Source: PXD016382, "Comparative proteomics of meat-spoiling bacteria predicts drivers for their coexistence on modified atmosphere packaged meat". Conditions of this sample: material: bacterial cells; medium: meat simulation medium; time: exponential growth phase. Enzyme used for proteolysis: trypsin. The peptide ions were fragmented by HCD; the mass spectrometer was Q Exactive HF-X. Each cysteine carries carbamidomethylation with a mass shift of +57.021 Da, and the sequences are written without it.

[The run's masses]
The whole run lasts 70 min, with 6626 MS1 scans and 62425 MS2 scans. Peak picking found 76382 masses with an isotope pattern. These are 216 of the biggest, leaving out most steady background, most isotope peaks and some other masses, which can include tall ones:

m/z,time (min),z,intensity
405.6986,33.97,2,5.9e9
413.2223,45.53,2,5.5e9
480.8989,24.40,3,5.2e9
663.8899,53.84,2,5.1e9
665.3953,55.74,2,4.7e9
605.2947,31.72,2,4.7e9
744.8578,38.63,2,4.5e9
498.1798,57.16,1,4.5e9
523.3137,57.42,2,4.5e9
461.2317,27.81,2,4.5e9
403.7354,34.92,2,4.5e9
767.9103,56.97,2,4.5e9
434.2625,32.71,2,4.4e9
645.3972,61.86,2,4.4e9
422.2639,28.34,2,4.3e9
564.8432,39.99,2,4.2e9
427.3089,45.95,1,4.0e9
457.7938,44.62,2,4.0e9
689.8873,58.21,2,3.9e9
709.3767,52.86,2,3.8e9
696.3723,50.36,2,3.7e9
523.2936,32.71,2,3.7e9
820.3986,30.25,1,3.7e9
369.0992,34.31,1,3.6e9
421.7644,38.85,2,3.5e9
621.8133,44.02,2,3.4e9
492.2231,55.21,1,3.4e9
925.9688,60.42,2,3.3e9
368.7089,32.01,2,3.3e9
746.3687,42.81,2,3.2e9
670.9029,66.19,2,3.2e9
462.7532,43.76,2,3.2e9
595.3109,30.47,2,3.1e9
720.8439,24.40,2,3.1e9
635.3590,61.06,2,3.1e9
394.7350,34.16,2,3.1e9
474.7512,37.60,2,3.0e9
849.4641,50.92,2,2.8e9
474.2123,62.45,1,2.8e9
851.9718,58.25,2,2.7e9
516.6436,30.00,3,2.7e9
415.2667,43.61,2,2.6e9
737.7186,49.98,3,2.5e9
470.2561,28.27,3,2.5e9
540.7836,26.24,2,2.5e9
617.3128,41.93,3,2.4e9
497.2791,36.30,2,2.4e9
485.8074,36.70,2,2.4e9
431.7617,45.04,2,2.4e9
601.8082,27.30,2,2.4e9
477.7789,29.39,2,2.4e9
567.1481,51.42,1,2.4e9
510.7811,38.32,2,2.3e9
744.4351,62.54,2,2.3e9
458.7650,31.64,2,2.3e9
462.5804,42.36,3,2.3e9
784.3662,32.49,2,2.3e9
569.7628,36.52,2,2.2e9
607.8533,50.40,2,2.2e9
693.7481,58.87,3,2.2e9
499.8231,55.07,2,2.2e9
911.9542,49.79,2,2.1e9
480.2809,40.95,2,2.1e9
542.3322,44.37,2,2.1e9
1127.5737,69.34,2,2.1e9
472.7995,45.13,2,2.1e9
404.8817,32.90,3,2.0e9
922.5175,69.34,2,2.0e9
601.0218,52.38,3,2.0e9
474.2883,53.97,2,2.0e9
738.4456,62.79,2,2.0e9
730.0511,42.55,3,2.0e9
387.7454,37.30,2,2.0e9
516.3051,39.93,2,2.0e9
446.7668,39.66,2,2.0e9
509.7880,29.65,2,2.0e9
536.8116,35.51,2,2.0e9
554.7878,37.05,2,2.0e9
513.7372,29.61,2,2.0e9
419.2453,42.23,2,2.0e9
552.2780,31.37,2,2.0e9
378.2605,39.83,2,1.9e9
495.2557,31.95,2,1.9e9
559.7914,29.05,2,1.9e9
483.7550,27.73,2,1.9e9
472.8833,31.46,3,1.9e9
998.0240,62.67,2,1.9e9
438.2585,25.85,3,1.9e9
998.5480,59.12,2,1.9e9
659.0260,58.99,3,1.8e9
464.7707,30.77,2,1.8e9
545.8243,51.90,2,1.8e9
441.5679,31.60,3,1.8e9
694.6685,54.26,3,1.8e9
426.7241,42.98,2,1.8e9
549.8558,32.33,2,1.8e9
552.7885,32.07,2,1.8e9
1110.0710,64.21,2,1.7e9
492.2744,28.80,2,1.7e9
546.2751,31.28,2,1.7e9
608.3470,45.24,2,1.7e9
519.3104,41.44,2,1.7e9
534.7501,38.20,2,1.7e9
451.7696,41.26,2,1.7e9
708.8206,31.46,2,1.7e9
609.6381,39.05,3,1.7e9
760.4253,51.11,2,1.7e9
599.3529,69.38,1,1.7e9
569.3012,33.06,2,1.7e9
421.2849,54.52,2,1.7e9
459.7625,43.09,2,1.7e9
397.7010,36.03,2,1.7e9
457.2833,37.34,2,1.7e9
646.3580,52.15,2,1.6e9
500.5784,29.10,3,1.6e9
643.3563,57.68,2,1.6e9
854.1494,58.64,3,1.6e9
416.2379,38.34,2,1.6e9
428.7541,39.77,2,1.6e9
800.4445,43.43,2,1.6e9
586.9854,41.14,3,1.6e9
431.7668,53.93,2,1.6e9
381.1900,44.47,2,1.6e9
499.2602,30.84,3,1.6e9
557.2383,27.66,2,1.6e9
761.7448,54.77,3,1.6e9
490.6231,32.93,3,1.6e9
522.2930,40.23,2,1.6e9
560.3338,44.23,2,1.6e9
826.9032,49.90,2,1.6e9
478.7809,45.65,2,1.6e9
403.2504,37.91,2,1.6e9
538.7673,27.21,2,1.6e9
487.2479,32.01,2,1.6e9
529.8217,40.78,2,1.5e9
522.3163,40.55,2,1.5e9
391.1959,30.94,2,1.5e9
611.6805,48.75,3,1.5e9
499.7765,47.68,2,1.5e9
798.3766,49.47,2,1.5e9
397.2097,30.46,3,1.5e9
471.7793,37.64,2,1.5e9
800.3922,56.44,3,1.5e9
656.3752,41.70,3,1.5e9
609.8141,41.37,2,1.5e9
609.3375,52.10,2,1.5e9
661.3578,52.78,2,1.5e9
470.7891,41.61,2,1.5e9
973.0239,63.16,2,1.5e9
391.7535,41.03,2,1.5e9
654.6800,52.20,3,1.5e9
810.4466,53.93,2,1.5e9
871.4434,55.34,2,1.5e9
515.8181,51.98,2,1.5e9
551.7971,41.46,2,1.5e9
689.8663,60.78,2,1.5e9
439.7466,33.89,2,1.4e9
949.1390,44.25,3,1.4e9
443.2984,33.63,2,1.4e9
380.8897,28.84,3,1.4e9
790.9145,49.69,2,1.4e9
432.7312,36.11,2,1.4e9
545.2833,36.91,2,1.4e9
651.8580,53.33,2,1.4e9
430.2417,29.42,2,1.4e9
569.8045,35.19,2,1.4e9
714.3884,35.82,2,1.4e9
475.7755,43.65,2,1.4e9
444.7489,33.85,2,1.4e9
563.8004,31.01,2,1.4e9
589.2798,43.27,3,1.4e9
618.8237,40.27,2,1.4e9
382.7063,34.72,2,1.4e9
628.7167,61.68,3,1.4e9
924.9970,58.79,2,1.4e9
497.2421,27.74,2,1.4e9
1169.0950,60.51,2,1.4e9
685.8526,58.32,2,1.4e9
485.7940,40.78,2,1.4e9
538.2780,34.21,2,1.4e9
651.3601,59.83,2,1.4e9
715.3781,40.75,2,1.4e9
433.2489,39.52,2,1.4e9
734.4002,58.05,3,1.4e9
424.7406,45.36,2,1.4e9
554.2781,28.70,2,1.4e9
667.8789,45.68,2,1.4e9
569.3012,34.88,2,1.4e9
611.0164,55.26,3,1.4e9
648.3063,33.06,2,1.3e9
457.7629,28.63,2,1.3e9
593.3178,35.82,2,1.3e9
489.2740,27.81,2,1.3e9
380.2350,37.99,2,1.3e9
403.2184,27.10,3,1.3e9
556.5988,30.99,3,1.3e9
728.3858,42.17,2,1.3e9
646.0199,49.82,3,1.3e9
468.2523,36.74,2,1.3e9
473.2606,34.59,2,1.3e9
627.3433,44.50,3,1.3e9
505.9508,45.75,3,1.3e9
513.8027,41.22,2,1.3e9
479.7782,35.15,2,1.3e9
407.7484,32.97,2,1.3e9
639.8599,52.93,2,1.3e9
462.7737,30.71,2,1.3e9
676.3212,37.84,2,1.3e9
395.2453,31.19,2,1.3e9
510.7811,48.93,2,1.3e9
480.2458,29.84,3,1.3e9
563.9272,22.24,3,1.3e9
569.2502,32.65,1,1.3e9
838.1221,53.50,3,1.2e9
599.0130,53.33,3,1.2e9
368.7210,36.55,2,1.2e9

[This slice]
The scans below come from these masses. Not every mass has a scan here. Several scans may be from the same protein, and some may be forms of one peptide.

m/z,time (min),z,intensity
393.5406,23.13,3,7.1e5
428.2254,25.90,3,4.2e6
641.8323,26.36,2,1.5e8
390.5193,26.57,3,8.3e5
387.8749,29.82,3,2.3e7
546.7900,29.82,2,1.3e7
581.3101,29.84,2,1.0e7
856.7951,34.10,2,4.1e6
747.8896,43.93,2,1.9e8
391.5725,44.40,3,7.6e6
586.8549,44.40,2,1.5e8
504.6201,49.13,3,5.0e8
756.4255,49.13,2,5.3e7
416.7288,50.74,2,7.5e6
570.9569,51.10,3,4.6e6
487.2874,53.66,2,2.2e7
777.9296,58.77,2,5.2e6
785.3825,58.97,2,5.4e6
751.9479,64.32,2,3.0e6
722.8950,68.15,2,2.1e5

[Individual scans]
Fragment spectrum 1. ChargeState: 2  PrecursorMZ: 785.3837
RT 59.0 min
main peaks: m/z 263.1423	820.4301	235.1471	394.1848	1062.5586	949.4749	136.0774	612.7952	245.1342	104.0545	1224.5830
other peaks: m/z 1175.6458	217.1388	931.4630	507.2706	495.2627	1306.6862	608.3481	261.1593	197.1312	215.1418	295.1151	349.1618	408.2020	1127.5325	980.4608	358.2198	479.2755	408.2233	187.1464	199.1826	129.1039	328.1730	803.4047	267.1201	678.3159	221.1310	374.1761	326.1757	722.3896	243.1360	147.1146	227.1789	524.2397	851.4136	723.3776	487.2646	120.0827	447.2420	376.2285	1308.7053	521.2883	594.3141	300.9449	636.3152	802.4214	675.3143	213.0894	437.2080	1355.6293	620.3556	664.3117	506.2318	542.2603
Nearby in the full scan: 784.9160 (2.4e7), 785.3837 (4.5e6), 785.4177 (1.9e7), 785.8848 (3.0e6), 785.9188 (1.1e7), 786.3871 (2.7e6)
Leading candidate: ITMPFEEQFWGGK
Estimated probability: 0.99
Peak assignments: {"147.1146": "y1+", "261.1593": "y3+", "447.2420": "y4+", "594.3141": "y5+", "851.4136": "y7+", "980.4608": "y8+", "1127.5325": "y9+", "1224.5830": "y10+", "612.7952": "y10++", "1355.6293": "y11+", "678.3159": "y11++", "215.1418": "b2+", "129.1039": "y1-H2O+", "197.1312": "b2-H2O+", "328.1730": "b3-H2O+", "187.1464": "a2+", "104.0545": "immonium M", "120.0827": "immonium F"}
Likely also present: VYMLIEPDLSFNK, charge 2, m/z 784.92; its peaks: b2+ 263.1423, b3+ 394.1848, y4+ 495.2627, b4+ 507.2706, y5+ 608.3481, b5+ 620.3556, y6+ 723.3776, y7+ 820.4301, y8+ 949.4749, y9+ 1062.5586, y10+ 1175.6458, y11+ 1306.6862

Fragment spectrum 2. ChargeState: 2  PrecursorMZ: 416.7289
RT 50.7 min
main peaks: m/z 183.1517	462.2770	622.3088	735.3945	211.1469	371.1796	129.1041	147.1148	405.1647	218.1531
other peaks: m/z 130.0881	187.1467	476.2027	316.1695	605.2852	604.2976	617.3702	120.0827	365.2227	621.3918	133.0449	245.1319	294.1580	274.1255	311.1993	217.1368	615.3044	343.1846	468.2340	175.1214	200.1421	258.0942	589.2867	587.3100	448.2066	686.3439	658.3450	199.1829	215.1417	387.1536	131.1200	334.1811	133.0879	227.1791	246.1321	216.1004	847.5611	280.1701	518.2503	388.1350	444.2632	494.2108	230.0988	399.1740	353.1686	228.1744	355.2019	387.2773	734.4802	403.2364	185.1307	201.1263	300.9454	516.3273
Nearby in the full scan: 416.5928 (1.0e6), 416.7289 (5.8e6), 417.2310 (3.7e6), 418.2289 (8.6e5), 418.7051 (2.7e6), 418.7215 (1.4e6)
Leading candidate: PLCPFAK
Estimated probability: 0.99
Peak assignments: {"147.1148": "y1+", "218.1531": "y2+", "365.2227": "y3+", "462.2770": "y4+", "622.3088": "y5+", "735.3945": "y6+", "211.1469": "b2+", "371.1796": "b3+", "468.2340": "b4+", "615.3044": "b5+", "686.3439": "b6+", "129.1041": "y1-H2O+", "130.0881": "y1-NH3+", "200.1421": "y2-H2O+", "201.1263": "y2-NH3+", "444.2632": "y4-H2O+", "605.2852": "y5-NH3+", "353.1686": "b3-H2O+", "183.1517": "a2+", "343.1846": "a3+", "587.3100": "a5+", "658.3450": "a6+", "217.1368": "PF-CO internal", "230.0988": "CP-CO internal", "245.1319": "PF internal", "246.1321": "LC-CO internal", "258.0942": "CP internal", "274.1255": "LC internal", "316.1695": "PFA internal", "405.1647": "CPF internal", "476.2027": "CPFA internal", "518.2503": "LCPF internal", "120.0827": "immonium F", "133.0449": "immonium C(cam)"}

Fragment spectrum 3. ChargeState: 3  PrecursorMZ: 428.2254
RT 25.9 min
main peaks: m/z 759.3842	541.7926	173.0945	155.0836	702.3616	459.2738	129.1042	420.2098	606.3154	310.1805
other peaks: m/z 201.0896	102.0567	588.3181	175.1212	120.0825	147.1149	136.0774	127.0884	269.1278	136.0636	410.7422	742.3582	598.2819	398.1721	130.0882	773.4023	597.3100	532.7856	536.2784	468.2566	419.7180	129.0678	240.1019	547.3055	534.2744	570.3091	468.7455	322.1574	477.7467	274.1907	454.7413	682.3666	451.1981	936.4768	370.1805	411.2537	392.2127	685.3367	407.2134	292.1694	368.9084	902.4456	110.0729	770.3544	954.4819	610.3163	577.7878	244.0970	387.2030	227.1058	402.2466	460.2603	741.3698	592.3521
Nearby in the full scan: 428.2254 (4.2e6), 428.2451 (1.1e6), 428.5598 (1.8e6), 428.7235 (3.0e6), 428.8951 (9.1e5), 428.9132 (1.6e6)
Leading candidate: AEFDRKPEYK
Estimated probability: 0.99
Peak assignments: {"147.1149": "y1+", "310.1805": "y2+", "536.2784": "y4+", "410.7422": "y6++", "468.2566": "y7++", "541.7926": "y8++", "606.3154": "y9++", "201.0896": "b2+", "129.1042": "y1-H2O+", "130.0882": "y1-NH3+", "292.1694": "y2-H2O+", "532.7856": "y8-H2O++", "597.3100": "y9-H2O++", "173.0945": "a2+", "547.3055": "FDRK internal", "102.0567": "immonium E", "120.0825": "immonium F", "136.0774": "immonium Y"}

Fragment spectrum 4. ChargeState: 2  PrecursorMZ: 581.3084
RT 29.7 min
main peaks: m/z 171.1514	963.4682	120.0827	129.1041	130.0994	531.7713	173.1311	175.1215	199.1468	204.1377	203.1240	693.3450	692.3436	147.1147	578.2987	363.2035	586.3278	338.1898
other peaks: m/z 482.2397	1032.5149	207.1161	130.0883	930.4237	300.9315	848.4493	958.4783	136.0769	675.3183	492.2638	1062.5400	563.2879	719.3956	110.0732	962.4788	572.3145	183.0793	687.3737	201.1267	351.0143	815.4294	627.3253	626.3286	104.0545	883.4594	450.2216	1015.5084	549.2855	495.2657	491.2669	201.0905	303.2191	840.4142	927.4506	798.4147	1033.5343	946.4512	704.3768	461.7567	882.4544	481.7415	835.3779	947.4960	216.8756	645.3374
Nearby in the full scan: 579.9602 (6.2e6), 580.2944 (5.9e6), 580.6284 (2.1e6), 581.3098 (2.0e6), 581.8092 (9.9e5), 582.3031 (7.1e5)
Leading candidate: VVDEMRVEGK
Estimated probability: 0.99
Peak assignments: {"147.1147": "y1+", "204.1377": "y2+", "719.3956": "y6+", "963.4682": "y8+", "482.2397": "y8++", "1062.5400": "y9+", "531.7713": "y9++", "199.1468": "b2+", "958.4783": "b8+", "1015.5084": "b9+", "129.1041": "y1-H2O+", "130.0883": "y1-NH3+", "946.4512": "y8-NH3+", "171.1514": "a2+", "104.0545": "immonium M"}
Likely also present: EAVKESPASFNSQTSR, charge 3, m/z 579.96; its peaks: y1+ 175.1215, b2+ 201.0905, y3+ 363.2035, y4+ 491.2669, y5+ 578.2987, y6+ 692.3436

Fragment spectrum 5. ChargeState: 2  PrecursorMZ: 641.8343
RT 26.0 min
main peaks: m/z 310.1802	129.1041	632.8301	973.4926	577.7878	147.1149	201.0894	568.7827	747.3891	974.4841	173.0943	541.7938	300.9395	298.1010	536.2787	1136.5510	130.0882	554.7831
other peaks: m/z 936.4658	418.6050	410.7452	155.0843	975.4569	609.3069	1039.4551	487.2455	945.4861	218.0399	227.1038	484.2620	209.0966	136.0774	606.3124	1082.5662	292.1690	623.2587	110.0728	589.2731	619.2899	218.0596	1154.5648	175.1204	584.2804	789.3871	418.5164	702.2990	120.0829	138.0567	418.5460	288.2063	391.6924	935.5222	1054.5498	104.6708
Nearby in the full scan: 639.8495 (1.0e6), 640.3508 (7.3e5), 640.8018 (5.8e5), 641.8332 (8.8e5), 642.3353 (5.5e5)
Same neutral mass as scan 3, in a different charge state and at about the same time. The peaks in common include scan 3's b2+, y1+, y2+, y4+, y6++, y8++ and y9++.
Leading candidate: AEFDRKPEYK
Estimated probability: 0.99
Peak assignments: {"147.1149": "y1+", "310.1802": "y2+", "536.2787": "y4+", "410.7452": "y6++", "935.5222": "y7+", "1082.5662": "y8+", "541.7938": "y8++", "606.3124": "y9++", "201.0894": "b2+", "619.2899": "b5+", "747.3891": "b6+", "973.4926": "b8+", "487.2455": "b8++", "1136.5510": "b9+", "568.7827": "b9++", "129.1041": "y1-H2O+", "130.0882": "y1-NH3+", "292.1690": "y2-H2O+", "173.0943": "a2+", "945.4861": "a8+", "632.8301": "precursor-H2O++", "209.0966": "PE-H2O internal", "227.1038": "PE internal", "120.0829": "immonium F", "136.0774": "immonium Y"}

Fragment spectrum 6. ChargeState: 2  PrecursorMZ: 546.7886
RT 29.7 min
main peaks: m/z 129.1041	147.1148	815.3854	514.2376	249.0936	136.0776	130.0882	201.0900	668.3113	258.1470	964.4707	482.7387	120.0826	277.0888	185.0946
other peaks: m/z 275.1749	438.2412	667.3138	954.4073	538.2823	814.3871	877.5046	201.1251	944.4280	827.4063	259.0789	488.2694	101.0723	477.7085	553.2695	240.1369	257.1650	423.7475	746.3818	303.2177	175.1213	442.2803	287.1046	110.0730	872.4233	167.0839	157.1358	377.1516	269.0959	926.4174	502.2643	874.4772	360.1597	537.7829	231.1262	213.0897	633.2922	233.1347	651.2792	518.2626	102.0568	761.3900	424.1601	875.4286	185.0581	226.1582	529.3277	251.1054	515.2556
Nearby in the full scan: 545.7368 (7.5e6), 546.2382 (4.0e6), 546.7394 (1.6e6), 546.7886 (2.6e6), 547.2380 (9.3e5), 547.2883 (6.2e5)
Leading candidate: KPEYKDIEA
Estimated probability: 0.99
Peak assignments: {"964.4707": "y8+", "482.7387": "y8++", "226.1582": "b2+", "518.2626": "b4+", "761.3900": "b6+", "874.4772": "b7+", "502.2643": "b8++", "201.0900": "y2-H2O+", "537.7829": "precursor-H2O++", "538.2823": "precursor-NH3++", "102.0568": "immonium E", "136.0776": "immonium Y"}
Likely also present: M(+15.99)EFNDYQK, charge 2, m/z 545.74; its peaks: y1+ 147.1148, y2+ 275.1749, b2+ 277.0888, b3+ 424.1601, y3+ 438.2412, y4+ 553.2695, y5+ 667.3138

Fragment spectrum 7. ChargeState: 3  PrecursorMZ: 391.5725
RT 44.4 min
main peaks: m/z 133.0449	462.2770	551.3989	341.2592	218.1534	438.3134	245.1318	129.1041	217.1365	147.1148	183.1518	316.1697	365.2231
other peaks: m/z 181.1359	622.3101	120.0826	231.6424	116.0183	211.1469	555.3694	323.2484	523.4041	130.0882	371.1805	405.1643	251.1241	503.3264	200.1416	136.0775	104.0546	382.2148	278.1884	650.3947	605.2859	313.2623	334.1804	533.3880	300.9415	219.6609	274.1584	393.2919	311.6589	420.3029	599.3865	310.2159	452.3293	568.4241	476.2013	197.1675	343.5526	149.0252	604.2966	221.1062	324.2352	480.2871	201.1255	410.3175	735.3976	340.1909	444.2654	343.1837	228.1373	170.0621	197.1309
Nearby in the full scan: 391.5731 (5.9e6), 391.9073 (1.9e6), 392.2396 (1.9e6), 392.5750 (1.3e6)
Relative to scan 2, this peptide measures about 340.25 Da heavier. Recurring here: that scan's y1+, y2+, y3+, y4+, y5+ and y6+. Moved by the same mass: scan 2's b2+ to 551.3989 (b5+ here).
Leading candidate: KIVPLCPFAK
Estimated probability: 0.99
Peak assignments: {"147.1148": "y1+", "218.1534": "y2+", "365.2231": "y3+", "462.2770": "y4+", "231.6424": "y4++", "622.3101": "y5+", "311.6589": "y5++", "735.3976": "y6+", "341.2592": "b3+", "438.3134": "b4+", "219.6609": "b4++", "551.3989": "b5+", "129.1041": "y1-H2O+", "130.0882": "y1-NH3+", "200.1416": "y2-H2O+", "201.1255": "y2-NH3+", "444.2654": "y4-H2O+", "605.2859": "y5-NH3+", "323.2484": "b3-H2O+", "324.2352": "b3-NH3+", "420.3029": "b4-H2O+", "211.1469": "b4-NH3++", "533.3880": "b5-H2O+", "313.2623": "a3+", "410.3175": "a4+", "523.4041": "a5+", "197.1309": "VP internal", "217.1365": "PF-CO internal", "245.1318": "PF internal", "310.2159": "IVP internal", "316.1697": "PFA internal", "371.1805": "PLC internal", "405.1643": "CPF internal", "476.2013": "CPFA internal", "120.0826": "immonium F", "133.0449": "immonium C(cam)"}

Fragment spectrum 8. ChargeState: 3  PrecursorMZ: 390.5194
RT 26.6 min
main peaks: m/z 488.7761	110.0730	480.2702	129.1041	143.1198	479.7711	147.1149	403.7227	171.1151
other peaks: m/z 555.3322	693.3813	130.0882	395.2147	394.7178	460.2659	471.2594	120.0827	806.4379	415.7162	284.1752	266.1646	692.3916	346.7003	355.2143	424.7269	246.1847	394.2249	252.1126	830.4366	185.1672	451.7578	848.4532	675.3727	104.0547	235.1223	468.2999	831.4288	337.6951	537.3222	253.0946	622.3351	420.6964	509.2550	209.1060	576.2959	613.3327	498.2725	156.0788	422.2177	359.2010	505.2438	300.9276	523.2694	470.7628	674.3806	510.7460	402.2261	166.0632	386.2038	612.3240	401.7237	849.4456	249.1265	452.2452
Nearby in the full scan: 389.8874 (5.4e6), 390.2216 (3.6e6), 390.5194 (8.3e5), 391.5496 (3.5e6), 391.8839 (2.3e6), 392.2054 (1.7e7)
Leading candidate: MEFEKSENR
Estimated probability: 0.60
Next best: none of these (0.40)
Peak assignments: {"505.2438": "y4+", "510.7460": "y8-H2O++", "104.0547": "immonium M", "120.0827": "immonium F"}

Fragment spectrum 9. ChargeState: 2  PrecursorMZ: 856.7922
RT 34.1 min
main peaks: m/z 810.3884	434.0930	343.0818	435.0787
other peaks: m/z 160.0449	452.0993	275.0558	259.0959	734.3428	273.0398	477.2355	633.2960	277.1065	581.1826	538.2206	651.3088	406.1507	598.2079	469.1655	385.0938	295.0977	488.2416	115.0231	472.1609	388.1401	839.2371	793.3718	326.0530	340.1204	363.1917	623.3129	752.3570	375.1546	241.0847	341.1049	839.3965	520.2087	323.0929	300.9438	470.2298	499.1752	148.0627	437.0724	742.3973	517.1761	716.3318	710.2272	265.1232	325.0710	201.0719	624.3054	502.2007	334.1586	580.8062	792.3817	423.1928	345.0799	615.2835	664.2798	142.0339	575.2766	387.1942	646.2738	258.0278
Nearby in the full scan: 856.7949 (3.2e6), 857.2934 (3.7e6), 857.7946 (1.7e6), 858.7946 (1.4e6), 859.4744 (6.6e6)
Leading candidate: no confident match

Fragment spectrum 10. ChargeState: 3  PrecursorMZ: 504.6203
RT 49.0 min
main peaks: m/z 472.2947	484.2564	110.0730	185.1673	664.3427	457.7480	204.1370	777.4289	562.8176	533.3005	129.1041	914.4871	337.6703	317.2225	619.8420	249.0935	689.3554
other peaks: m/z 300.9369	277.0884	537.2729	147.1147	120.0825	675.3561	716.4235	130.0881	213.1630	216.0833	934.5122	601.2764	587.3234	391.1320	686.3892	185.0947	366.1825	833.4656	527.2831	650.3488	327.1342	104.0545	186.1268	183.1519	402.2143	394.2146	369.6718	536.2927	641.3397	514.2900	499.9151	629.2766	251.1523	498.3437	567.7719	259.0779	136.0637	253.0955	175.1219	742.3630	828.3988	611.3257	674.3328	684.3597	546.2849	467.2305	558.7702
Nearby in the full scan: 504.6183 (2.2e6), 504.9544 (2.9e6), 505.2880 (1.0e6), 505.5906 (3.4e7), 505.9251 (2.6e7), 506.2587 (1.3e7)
Leading candidate: VILDHTFVDPSLR
Estimated probability: 0.99
Peak assignments: {"175.1219": "y1+", "472.2947": "y4+", "587.3234": "y5+", "686.3892": "y6+", "833.4656": "y7+", "934.5122": "y8+", "536.2927": "y9++", "650.3488": "y11++", "213.1630": "b2+", "527.2831": "y9-H2O++", "641.3397": "y11-H2O++", "185.1673": "a2+", "366.1825": "LDH internal", "467.2305": "LDHT internal", "110.0730": "immonium H", "120.0825": "immonium F"}

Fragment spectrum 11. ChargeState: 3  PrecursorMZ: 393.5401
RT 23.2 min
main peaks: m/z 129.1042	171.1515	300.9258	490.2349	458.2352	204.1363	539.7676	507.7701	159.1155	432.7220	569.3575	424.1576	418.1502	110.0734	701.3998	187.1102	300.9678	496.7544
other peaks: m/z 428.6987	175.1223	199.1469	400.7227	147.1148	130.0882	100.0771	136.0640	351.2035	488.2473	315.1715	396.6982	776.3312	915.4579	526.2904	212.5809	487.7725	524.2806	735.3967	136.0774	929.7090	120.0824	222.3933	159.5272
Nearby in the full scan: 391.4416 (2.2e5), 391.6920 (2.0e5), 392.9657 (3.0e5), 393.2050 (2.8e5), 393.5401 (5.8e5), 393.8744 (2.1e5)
Leading candidate: VVDEM(+15.99)RVEGK with an M+1 precursor
Estimated probability: 0.99
Peak assignments: {"147.1148": "y1+", "204.1363": "y2+", "735.3967": "y6+", "432.7220": "y7++", "490.2349": "y8++", "539.7676": "y9++", "199.1469": "b2+", "129.1042": "y1-H2O+", "130.0882": "y1-NH3+", "187.1102": "y2-NH3+", "315.1715": "y3-H2O+", "400.7227": "y7-CH4SO++", "915.4579": "y8-CH4SO+", "458.2352": "y8-CH4SO++", "507.7701": "y9-CH4SO++", "171.1515": "a2+"}

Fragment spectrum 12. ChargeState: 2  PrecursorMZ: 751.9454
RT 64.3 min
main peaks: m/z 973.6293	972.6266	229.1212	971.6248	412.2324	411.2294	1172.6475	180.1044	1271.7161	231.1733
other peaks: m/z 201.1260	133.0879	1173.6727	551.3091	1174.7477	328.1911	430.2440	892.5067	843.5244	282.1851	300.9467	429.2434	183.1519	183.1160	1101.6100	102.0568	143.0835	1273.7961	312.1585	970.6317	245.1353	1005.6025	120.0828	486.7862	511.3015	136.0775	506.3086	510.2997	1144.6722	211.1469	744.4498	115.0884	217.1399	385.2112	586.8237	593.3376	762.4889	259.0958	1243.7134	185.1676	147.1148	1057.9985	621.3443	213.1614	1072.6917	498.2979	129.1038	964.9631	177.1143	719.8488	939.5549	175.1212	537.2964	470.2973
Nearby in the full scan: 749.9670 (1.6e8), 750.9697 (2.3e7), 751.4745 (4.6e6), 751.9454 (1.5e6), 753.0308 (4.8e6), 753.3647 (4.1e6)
Leading candidate: FRLVEVVEEAVIV with an M+1 precursor
Estimated probability: 0.80
Next best: none of these (0.20)
Peak assignments: {"231.1733": "y2+", "744.4498": "b6+", "843.5244": "b7+", "486.7862": "b8++", "1101.6100": "b9+", "551.3091": "b9++", "1172.6475": "b10+", "586.8237": "b10++", "1271.7161": "b11+", "213.1614": "y2-H2O+", "102.0568": "immonium E", "120.0828": "immonium F"}

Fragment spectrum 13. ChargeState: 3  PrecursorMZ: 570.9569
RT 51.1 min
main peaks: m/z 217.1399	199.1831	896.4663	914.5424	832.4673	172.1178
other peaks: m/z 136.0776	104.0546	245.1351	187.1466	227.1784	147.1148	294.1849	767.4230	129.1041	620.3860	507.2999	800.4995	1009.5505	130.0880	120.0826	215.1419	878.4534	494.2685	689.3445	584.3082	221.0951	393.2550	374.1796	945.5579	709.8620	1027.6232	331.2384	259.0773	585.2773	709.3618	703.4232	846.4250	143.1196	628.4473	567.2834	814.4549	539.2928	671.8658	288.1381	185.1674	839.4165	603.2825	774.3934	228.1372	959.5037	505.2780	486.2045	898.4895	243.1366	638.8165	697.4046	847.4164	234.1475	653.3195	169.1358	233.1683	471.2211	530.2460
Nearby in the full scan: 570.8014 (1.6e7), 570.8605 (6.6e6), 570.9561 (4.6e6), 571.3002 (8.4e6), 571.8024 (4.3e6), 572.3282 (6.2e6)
Leading candidate: YGITWMLHSQPYSK
Estimated probability: 0.99
Peak assignments: {"147.1148": "y1+", "234.1475": "y2+", "494.2685": "y4+", "709.3618": "y6+", "846.4250": "y7+", "959.5037": "y8+", "638.8165": "y10++", "689.3445": "y11++", "774.3934": "y13++", "221.0951": "b2+", "129.1041": "y1-H2O+", "130.0880": "y1-NH3+", "104.0546": "immonium M", "136.0776": "immonium Y"}
Likely also present: MIEM(+15.99)LNVFK, charge 2, m/z 570.80; its peaks: b2+ 245.1351, y2+ 294.1849, b3+ 374.1796, y3+ 393.2550, y4+ 507.2999, y5+ 620.3860, y6+ 767.4230, b7+ 847.4164, y7+ 896.4663, y8+ 1009.5505

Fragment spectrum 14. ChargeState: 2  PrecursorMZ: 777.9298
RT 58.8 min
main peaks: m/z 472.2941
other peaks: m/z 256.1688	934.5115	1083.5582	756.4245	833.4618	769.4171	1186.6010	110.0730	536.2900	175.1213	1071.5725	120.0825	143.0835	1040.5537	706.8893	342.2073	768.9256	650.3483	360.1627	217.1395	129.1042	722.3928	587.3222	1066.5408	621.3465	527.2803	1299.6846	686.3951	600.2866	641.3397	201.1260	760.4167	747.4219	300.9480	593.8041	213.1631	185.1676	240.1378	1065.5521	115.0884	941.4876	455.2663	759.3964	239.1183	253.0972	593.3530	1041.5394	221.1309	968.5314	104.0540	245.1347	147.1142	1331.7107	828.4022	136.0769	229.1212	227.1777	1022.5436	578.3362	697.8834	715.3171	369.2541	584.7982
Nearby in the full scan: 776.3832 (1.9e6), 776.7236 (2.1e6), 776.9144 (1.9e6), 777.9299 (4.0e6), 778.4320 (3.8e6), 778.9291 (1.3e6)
Compared with scan 10, the neutral mass is about 43.01 Da heavier. Shared peaks include that scan's y1+, y4+, y5+, y6+, y7+, y8+, y9++ and y11++. Moved by the same mass: that scan's b2+ to 256.1688.
Leading candidate: (+43.01)-VILDHTFVDPSLR
Estimated probability: 0.85
Next best: none of these (0.15)
Peak assignments: {"175.1213": "y1+", "472.2941": "y4+", "587.3222": "y5+", "686.3951": "y6+", "833.4618": "y7+", "934.5115": "y8+", "1071.5725": "y9+", "536.2900": "y9++", "1186.6010": "y10+", "593.8041": "y10++", "1299.6846": "y11+", "650.3483": "y11++", "706.8893": "y12++", "143.0835": "b1+", "256.1688": "b2+", "369.2541": "b3+", "621.3465": "b5+", "722.3928": "b6+", "968.5314": "b8+", "1083.5582": "b9+", "455.2663": "y4-NH3+", "527.2803": "y9-H2O++", "584.7982": "y10-H2O++", "641.3397": "y11-H2O++", "697.8834": "y12-H2O++", "1065.5521": "b9-H2O+", "115.0884": "a1+", "593.3530": "a5+", "768.9256": "precursor-H2O++", "769.4171": "precursor-NH3++", "201.1260": "SL internal", "227.1777": "IL internal", "229.1212": "LD internal", "239.1183": "HT internal", "253.0972": "DH internal", "342.2073": "ILD internal", "110.0730": "immonium H", "120.0825": "immonium F"}

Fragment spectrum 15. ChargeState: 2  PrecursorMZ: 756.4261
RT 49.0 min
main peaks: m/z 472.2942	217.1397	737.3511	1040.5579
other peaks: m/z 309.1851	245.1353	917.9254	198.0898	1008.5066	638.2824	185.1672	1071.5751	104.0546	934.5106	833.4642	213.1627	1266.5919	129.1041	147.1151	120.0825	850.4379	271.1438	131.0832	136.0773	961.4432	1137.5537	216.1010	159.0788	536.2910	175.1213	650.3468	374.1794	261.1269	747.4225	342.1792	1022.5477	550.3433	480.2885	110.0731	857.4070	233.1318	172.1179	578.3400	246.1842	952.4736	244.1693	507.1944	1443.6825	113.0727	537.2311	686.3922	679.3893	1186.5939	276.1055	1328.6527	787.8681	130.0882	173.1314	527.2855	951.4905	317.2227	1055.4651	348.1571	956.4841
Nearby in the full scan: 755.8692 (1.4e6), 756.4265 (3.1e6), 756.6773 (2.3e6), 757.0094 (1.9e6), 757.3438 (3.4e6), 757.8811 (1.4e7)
Same neutral mass as scan 10, in a different charge state and at about the same time. The peaks in common include that scan's b2+, y1+, y4+, y6+, y7+, y8+, y9++ and y11++.
Leading candidate: VILDHTFVDPSLR
Estimated probability: 0.99
Peak assignments: {"175.1213": "y1+", "472.2942": "y4+", "686.3922": "y6+", "833.4642": "y7+", "934.5106": "y8+", "1071.5751": "y9+", "536.2910": "y9++", "1186.5939": "y10+", "650.3468": "y11++", "213.1627": "b2+", "578.3400": "b5+", "679.3893": "b6+", "1040.5579": "b9+", "527.2855": "y9-H2O++", "1022.5477": "b9-H2O+", "185.1672": "a2+", "550.3433": "a5+", "747.4225": "precursor-H2O++", "110.0731": "immonium H", "120.0825": "immonium F"}
Likely also present: MIEEGTIVTAMCR, charge 2, m/z 755.86; its peaks: b2+ 245.1353, b3+ 374.1794, y4+ 537.2311, y5+ 638.2824, y6+ 737.3511, y7+ 850.4379, y8+ 951.4905, y9+ 1008.5066, y10+ 1137.5537, y11+ 1266.5919

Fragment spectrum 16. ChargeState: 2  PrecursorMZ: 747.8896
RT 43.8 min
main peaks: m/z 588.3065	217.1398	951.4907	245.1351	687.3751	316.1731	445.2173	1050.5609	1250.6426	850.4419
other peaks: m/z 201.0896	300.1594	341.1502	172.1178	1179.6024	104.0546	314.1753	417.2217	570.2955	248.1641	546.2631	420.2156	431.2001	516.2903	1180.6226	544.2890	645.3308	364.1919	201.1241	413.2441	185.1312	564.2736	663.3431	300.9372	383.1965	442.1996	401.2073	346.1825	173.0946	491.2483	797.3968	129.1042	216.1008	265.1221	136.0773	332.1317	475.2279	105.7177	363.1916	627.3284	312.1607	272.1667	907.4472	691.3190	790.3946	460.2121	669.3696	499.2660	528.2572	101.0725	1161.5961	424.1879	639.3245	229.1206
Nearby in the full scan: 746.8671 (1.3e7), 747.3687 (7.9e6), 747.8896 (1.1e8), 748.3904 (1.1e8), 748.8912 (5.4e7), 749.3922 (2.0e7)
Leading candidate: MIAEVTYVPAGDTK
Estimated probability: 0.99
Peak assignments: {"248.1641": "y2+", "363.1916": "y3+", "420.2156": "y4+", "491.2483": "y5+", "588.3065": "y6+", "687.3751": "y7+", "850.4419": "y8+", "951.4907": "y9+", "1050.5609": "y10+", "1179.6024": "y11+", "1250.6426": "y12+", "245.1351": "b2+", "316.1731": "b3+", "445.2173": "b4+", "544.2890": "b5+", "645.3308": "b6+", "129.1042": "y1-H2O+", "570.2955": "y6-H2O+", "669.3696": "y7-H2O+", "1161.5961": "y11-H2O+", "627.3284": "b6-H2O+", "790.3946": "b7-H2O+", "217.1398": "a2+", "417.2217": "a4+", "516.2903": "a5+", "173.0946": "AE-CO internal", "185.1312": "IA internal", "201.0896": "AE internal", "201.1241": "VT internal", "229.1206": "EV internal", "265.1221": "TY internal", "300.1594": "AEV internal", "314.1753": "IAE internal", "341.1502": "PAGD internal", "346.1825": "VTY-H2O internal", "364.1919": "VTY internal", "401.2073": "AEVT internal", "413.2441": "IAEV internal", "442.1996": "PAGDT internal", "104.0546": "immonium M", "136.0773": "immonium Y"}

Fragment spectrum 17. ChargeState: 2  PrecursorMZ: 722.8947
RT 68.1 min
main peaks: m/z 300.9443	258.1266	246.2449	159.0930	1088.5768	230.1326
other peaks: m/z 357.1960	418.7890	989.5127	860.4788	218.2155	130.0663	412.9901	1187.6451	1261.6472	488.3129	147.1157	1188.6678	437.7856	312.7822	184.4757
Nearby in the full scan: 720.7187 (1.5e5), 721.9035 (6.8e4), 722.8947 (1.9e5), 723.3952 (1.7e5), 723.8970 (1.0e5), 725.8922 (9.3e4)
Leading candidate: WAVVEWWDLIK
Estimated probability: 0.99
Peak assignments: {"147.1157": "y1+", "488.3129": "y4+", "860.4788": "y6+", "989.5127": "y7+", "1088.5768": "y8+", "1187.6451": "y9+", "258.1266": "b2+", "357.1960": "b3+", "230.1326": "a2+", "159.0930": "immonium W"}

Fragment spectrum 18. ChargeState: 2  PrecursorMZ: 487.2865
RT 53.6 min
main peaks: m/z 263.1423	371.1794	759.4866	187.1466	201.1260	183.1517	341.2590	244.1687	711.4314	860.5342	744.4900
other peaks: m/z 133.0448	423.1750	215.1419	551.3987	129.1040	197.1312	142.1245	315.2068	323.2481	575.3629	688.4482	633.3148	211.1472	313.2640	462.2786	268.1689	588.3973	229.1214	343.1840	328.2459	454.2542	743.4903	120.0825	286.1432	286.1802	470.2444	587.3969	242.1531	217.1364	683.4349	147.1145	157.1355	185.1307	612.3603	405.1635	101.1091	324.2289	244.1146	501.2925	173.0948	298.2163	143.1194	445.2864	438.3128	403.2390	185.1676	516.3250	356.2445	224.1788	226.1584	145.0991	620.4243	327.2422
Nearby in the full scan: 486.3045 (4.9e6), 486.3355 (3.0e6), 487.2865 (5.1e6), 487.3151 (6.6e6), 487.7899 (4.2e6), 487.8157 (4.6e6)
Relative to scan 7, this peptide measures about 199.14 Da lighter. The peaks in common include that scan's b3+, b4+ and b5+. Moved by the same mass: that scan's y4+ to 263.1423 (y2+ here), y5+ to 423.1750 (y3+ here).
Leading candidate: KIVPLCPF
Estimated probability: 0.95
Peak assignments: {"263.1423": "y2+", "423.1750": "y3+", "633.3148": "y5+", "341.2590": "b3+", "438.3128": "b4+", "551.3987": "b5+", "711.4314": "b6+", "405.1635": "y3-H2O+", "224.1788": "b2-H2O+", "323.2481": "b3-H2O+", "324.2289": "b3-NH3+", "211.1472": "b4-NH3++", "101.1091": "a1+", "313.2640": "a3+", "683.4349": "a6+", "371.1794": "PLC internal", "120.0825": "immonium F", "133.0448": "immonium C(cam)"}

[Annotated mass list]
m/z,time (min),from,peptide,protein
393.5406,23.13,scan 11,VVDEM(+15.99)RVEGK with an M+1 precursor,GNAT family N-acetyltransferase (A0AAW9K2H6)
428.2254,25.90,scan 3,AEFDRKPEYK,GNAT family N-acetyltransferase (A0AAW9K2H6)
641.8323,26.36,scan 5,AEFDRKPEYK,GNAT family N-acetyltransferase (A0AAW9K2H6)
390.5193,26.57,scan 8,MEFEKSENR (uncertain),"GNAT family N-acetyltransferase (A0AAW9K2H6), if the peptide is right"
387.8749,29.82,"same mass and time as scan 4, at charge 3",VVDEMRVEGK,GNAT family N-acetyltransferase (A0AAW9K2H6)
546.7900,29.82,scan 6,KPEYKDIEA,GNAT family N-acetyltransferase (A0AAW9K2H6)
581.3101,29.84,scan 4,VVDEMRVEGK,GNAT family N-acetyltransferase (A0AAW9K2H6)
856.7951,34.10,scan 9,unassigned,-
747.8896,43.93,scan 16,MIAEVTYVPAGDTK,GNAT family N-acetyltransferase (A0AAW9K2H6)
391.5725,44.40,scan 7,KIVPLCPFAK,GNAT family N-acetyltransferase (A0AAW9K2H6)
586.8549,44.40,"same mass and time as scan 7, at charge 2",KIVPLCPFAK,GNAT family N-acetyltransferase (A0AAW9K2H6)
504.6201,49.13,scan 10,VILDHTFVDPSLR,GNAT family N-acetyltransferase (A0AAW9K2H6)
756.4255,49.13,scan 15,VILDHTFVDPSLR,GNAT family N-acetyltransferase (A0AAW9K2H6)
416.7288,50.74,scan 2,PLCPFAK,GNAT family N-acetyltransferase (A0AAW9K2H6)
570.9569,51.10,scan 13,YGITWMLHSQPYSK,Glyoxalase/bleomycin resistance/extradiol dioxygenase family protein (A0AAW9JRI6)
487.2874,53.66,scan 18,KIVPLCPF,GNAT family N-acetyltransferase (A0AAW9K2H6)
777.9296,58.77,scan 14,(+43.01)-VILDHTFVDPSLR,GNAT family N-acetyltransferase (A0AAW9K2H6)
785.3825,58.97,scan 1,ITMPFEEQFWGGK,Glyoxalase/bleomycin resistance/extradiol dioxygenase family protein (A0AAW9JRI6)
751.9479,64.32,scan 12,FRLVEVVEEAVIV with an M+1 precursor (uncertain),"rpsQ, if the peptide is right"
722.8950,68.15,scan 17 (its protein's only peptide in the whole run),WAVVEWWDLIK,miaA (rests on one peptide)

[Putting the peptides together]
- Scans 1 and 13: 2 peptides of Glyoxalase/bleomycin resistance/extradiol dioxygenase family protein (RAK27_04510, A0AAW9JRI6). These scans cover residues 113-125 and 133-146 of its 152 residues.
- Scans 2, 3, 4, 5, 6, 7, 10, 11, 14, 15, 16 and 18: 8 peptides of GNAT family N-acetyltransferase (RAK27_02420, A0AAW9K2H6). These scans cover residues 19-45 and 57-90 of its 90 residues. Scan 8 may belong here too.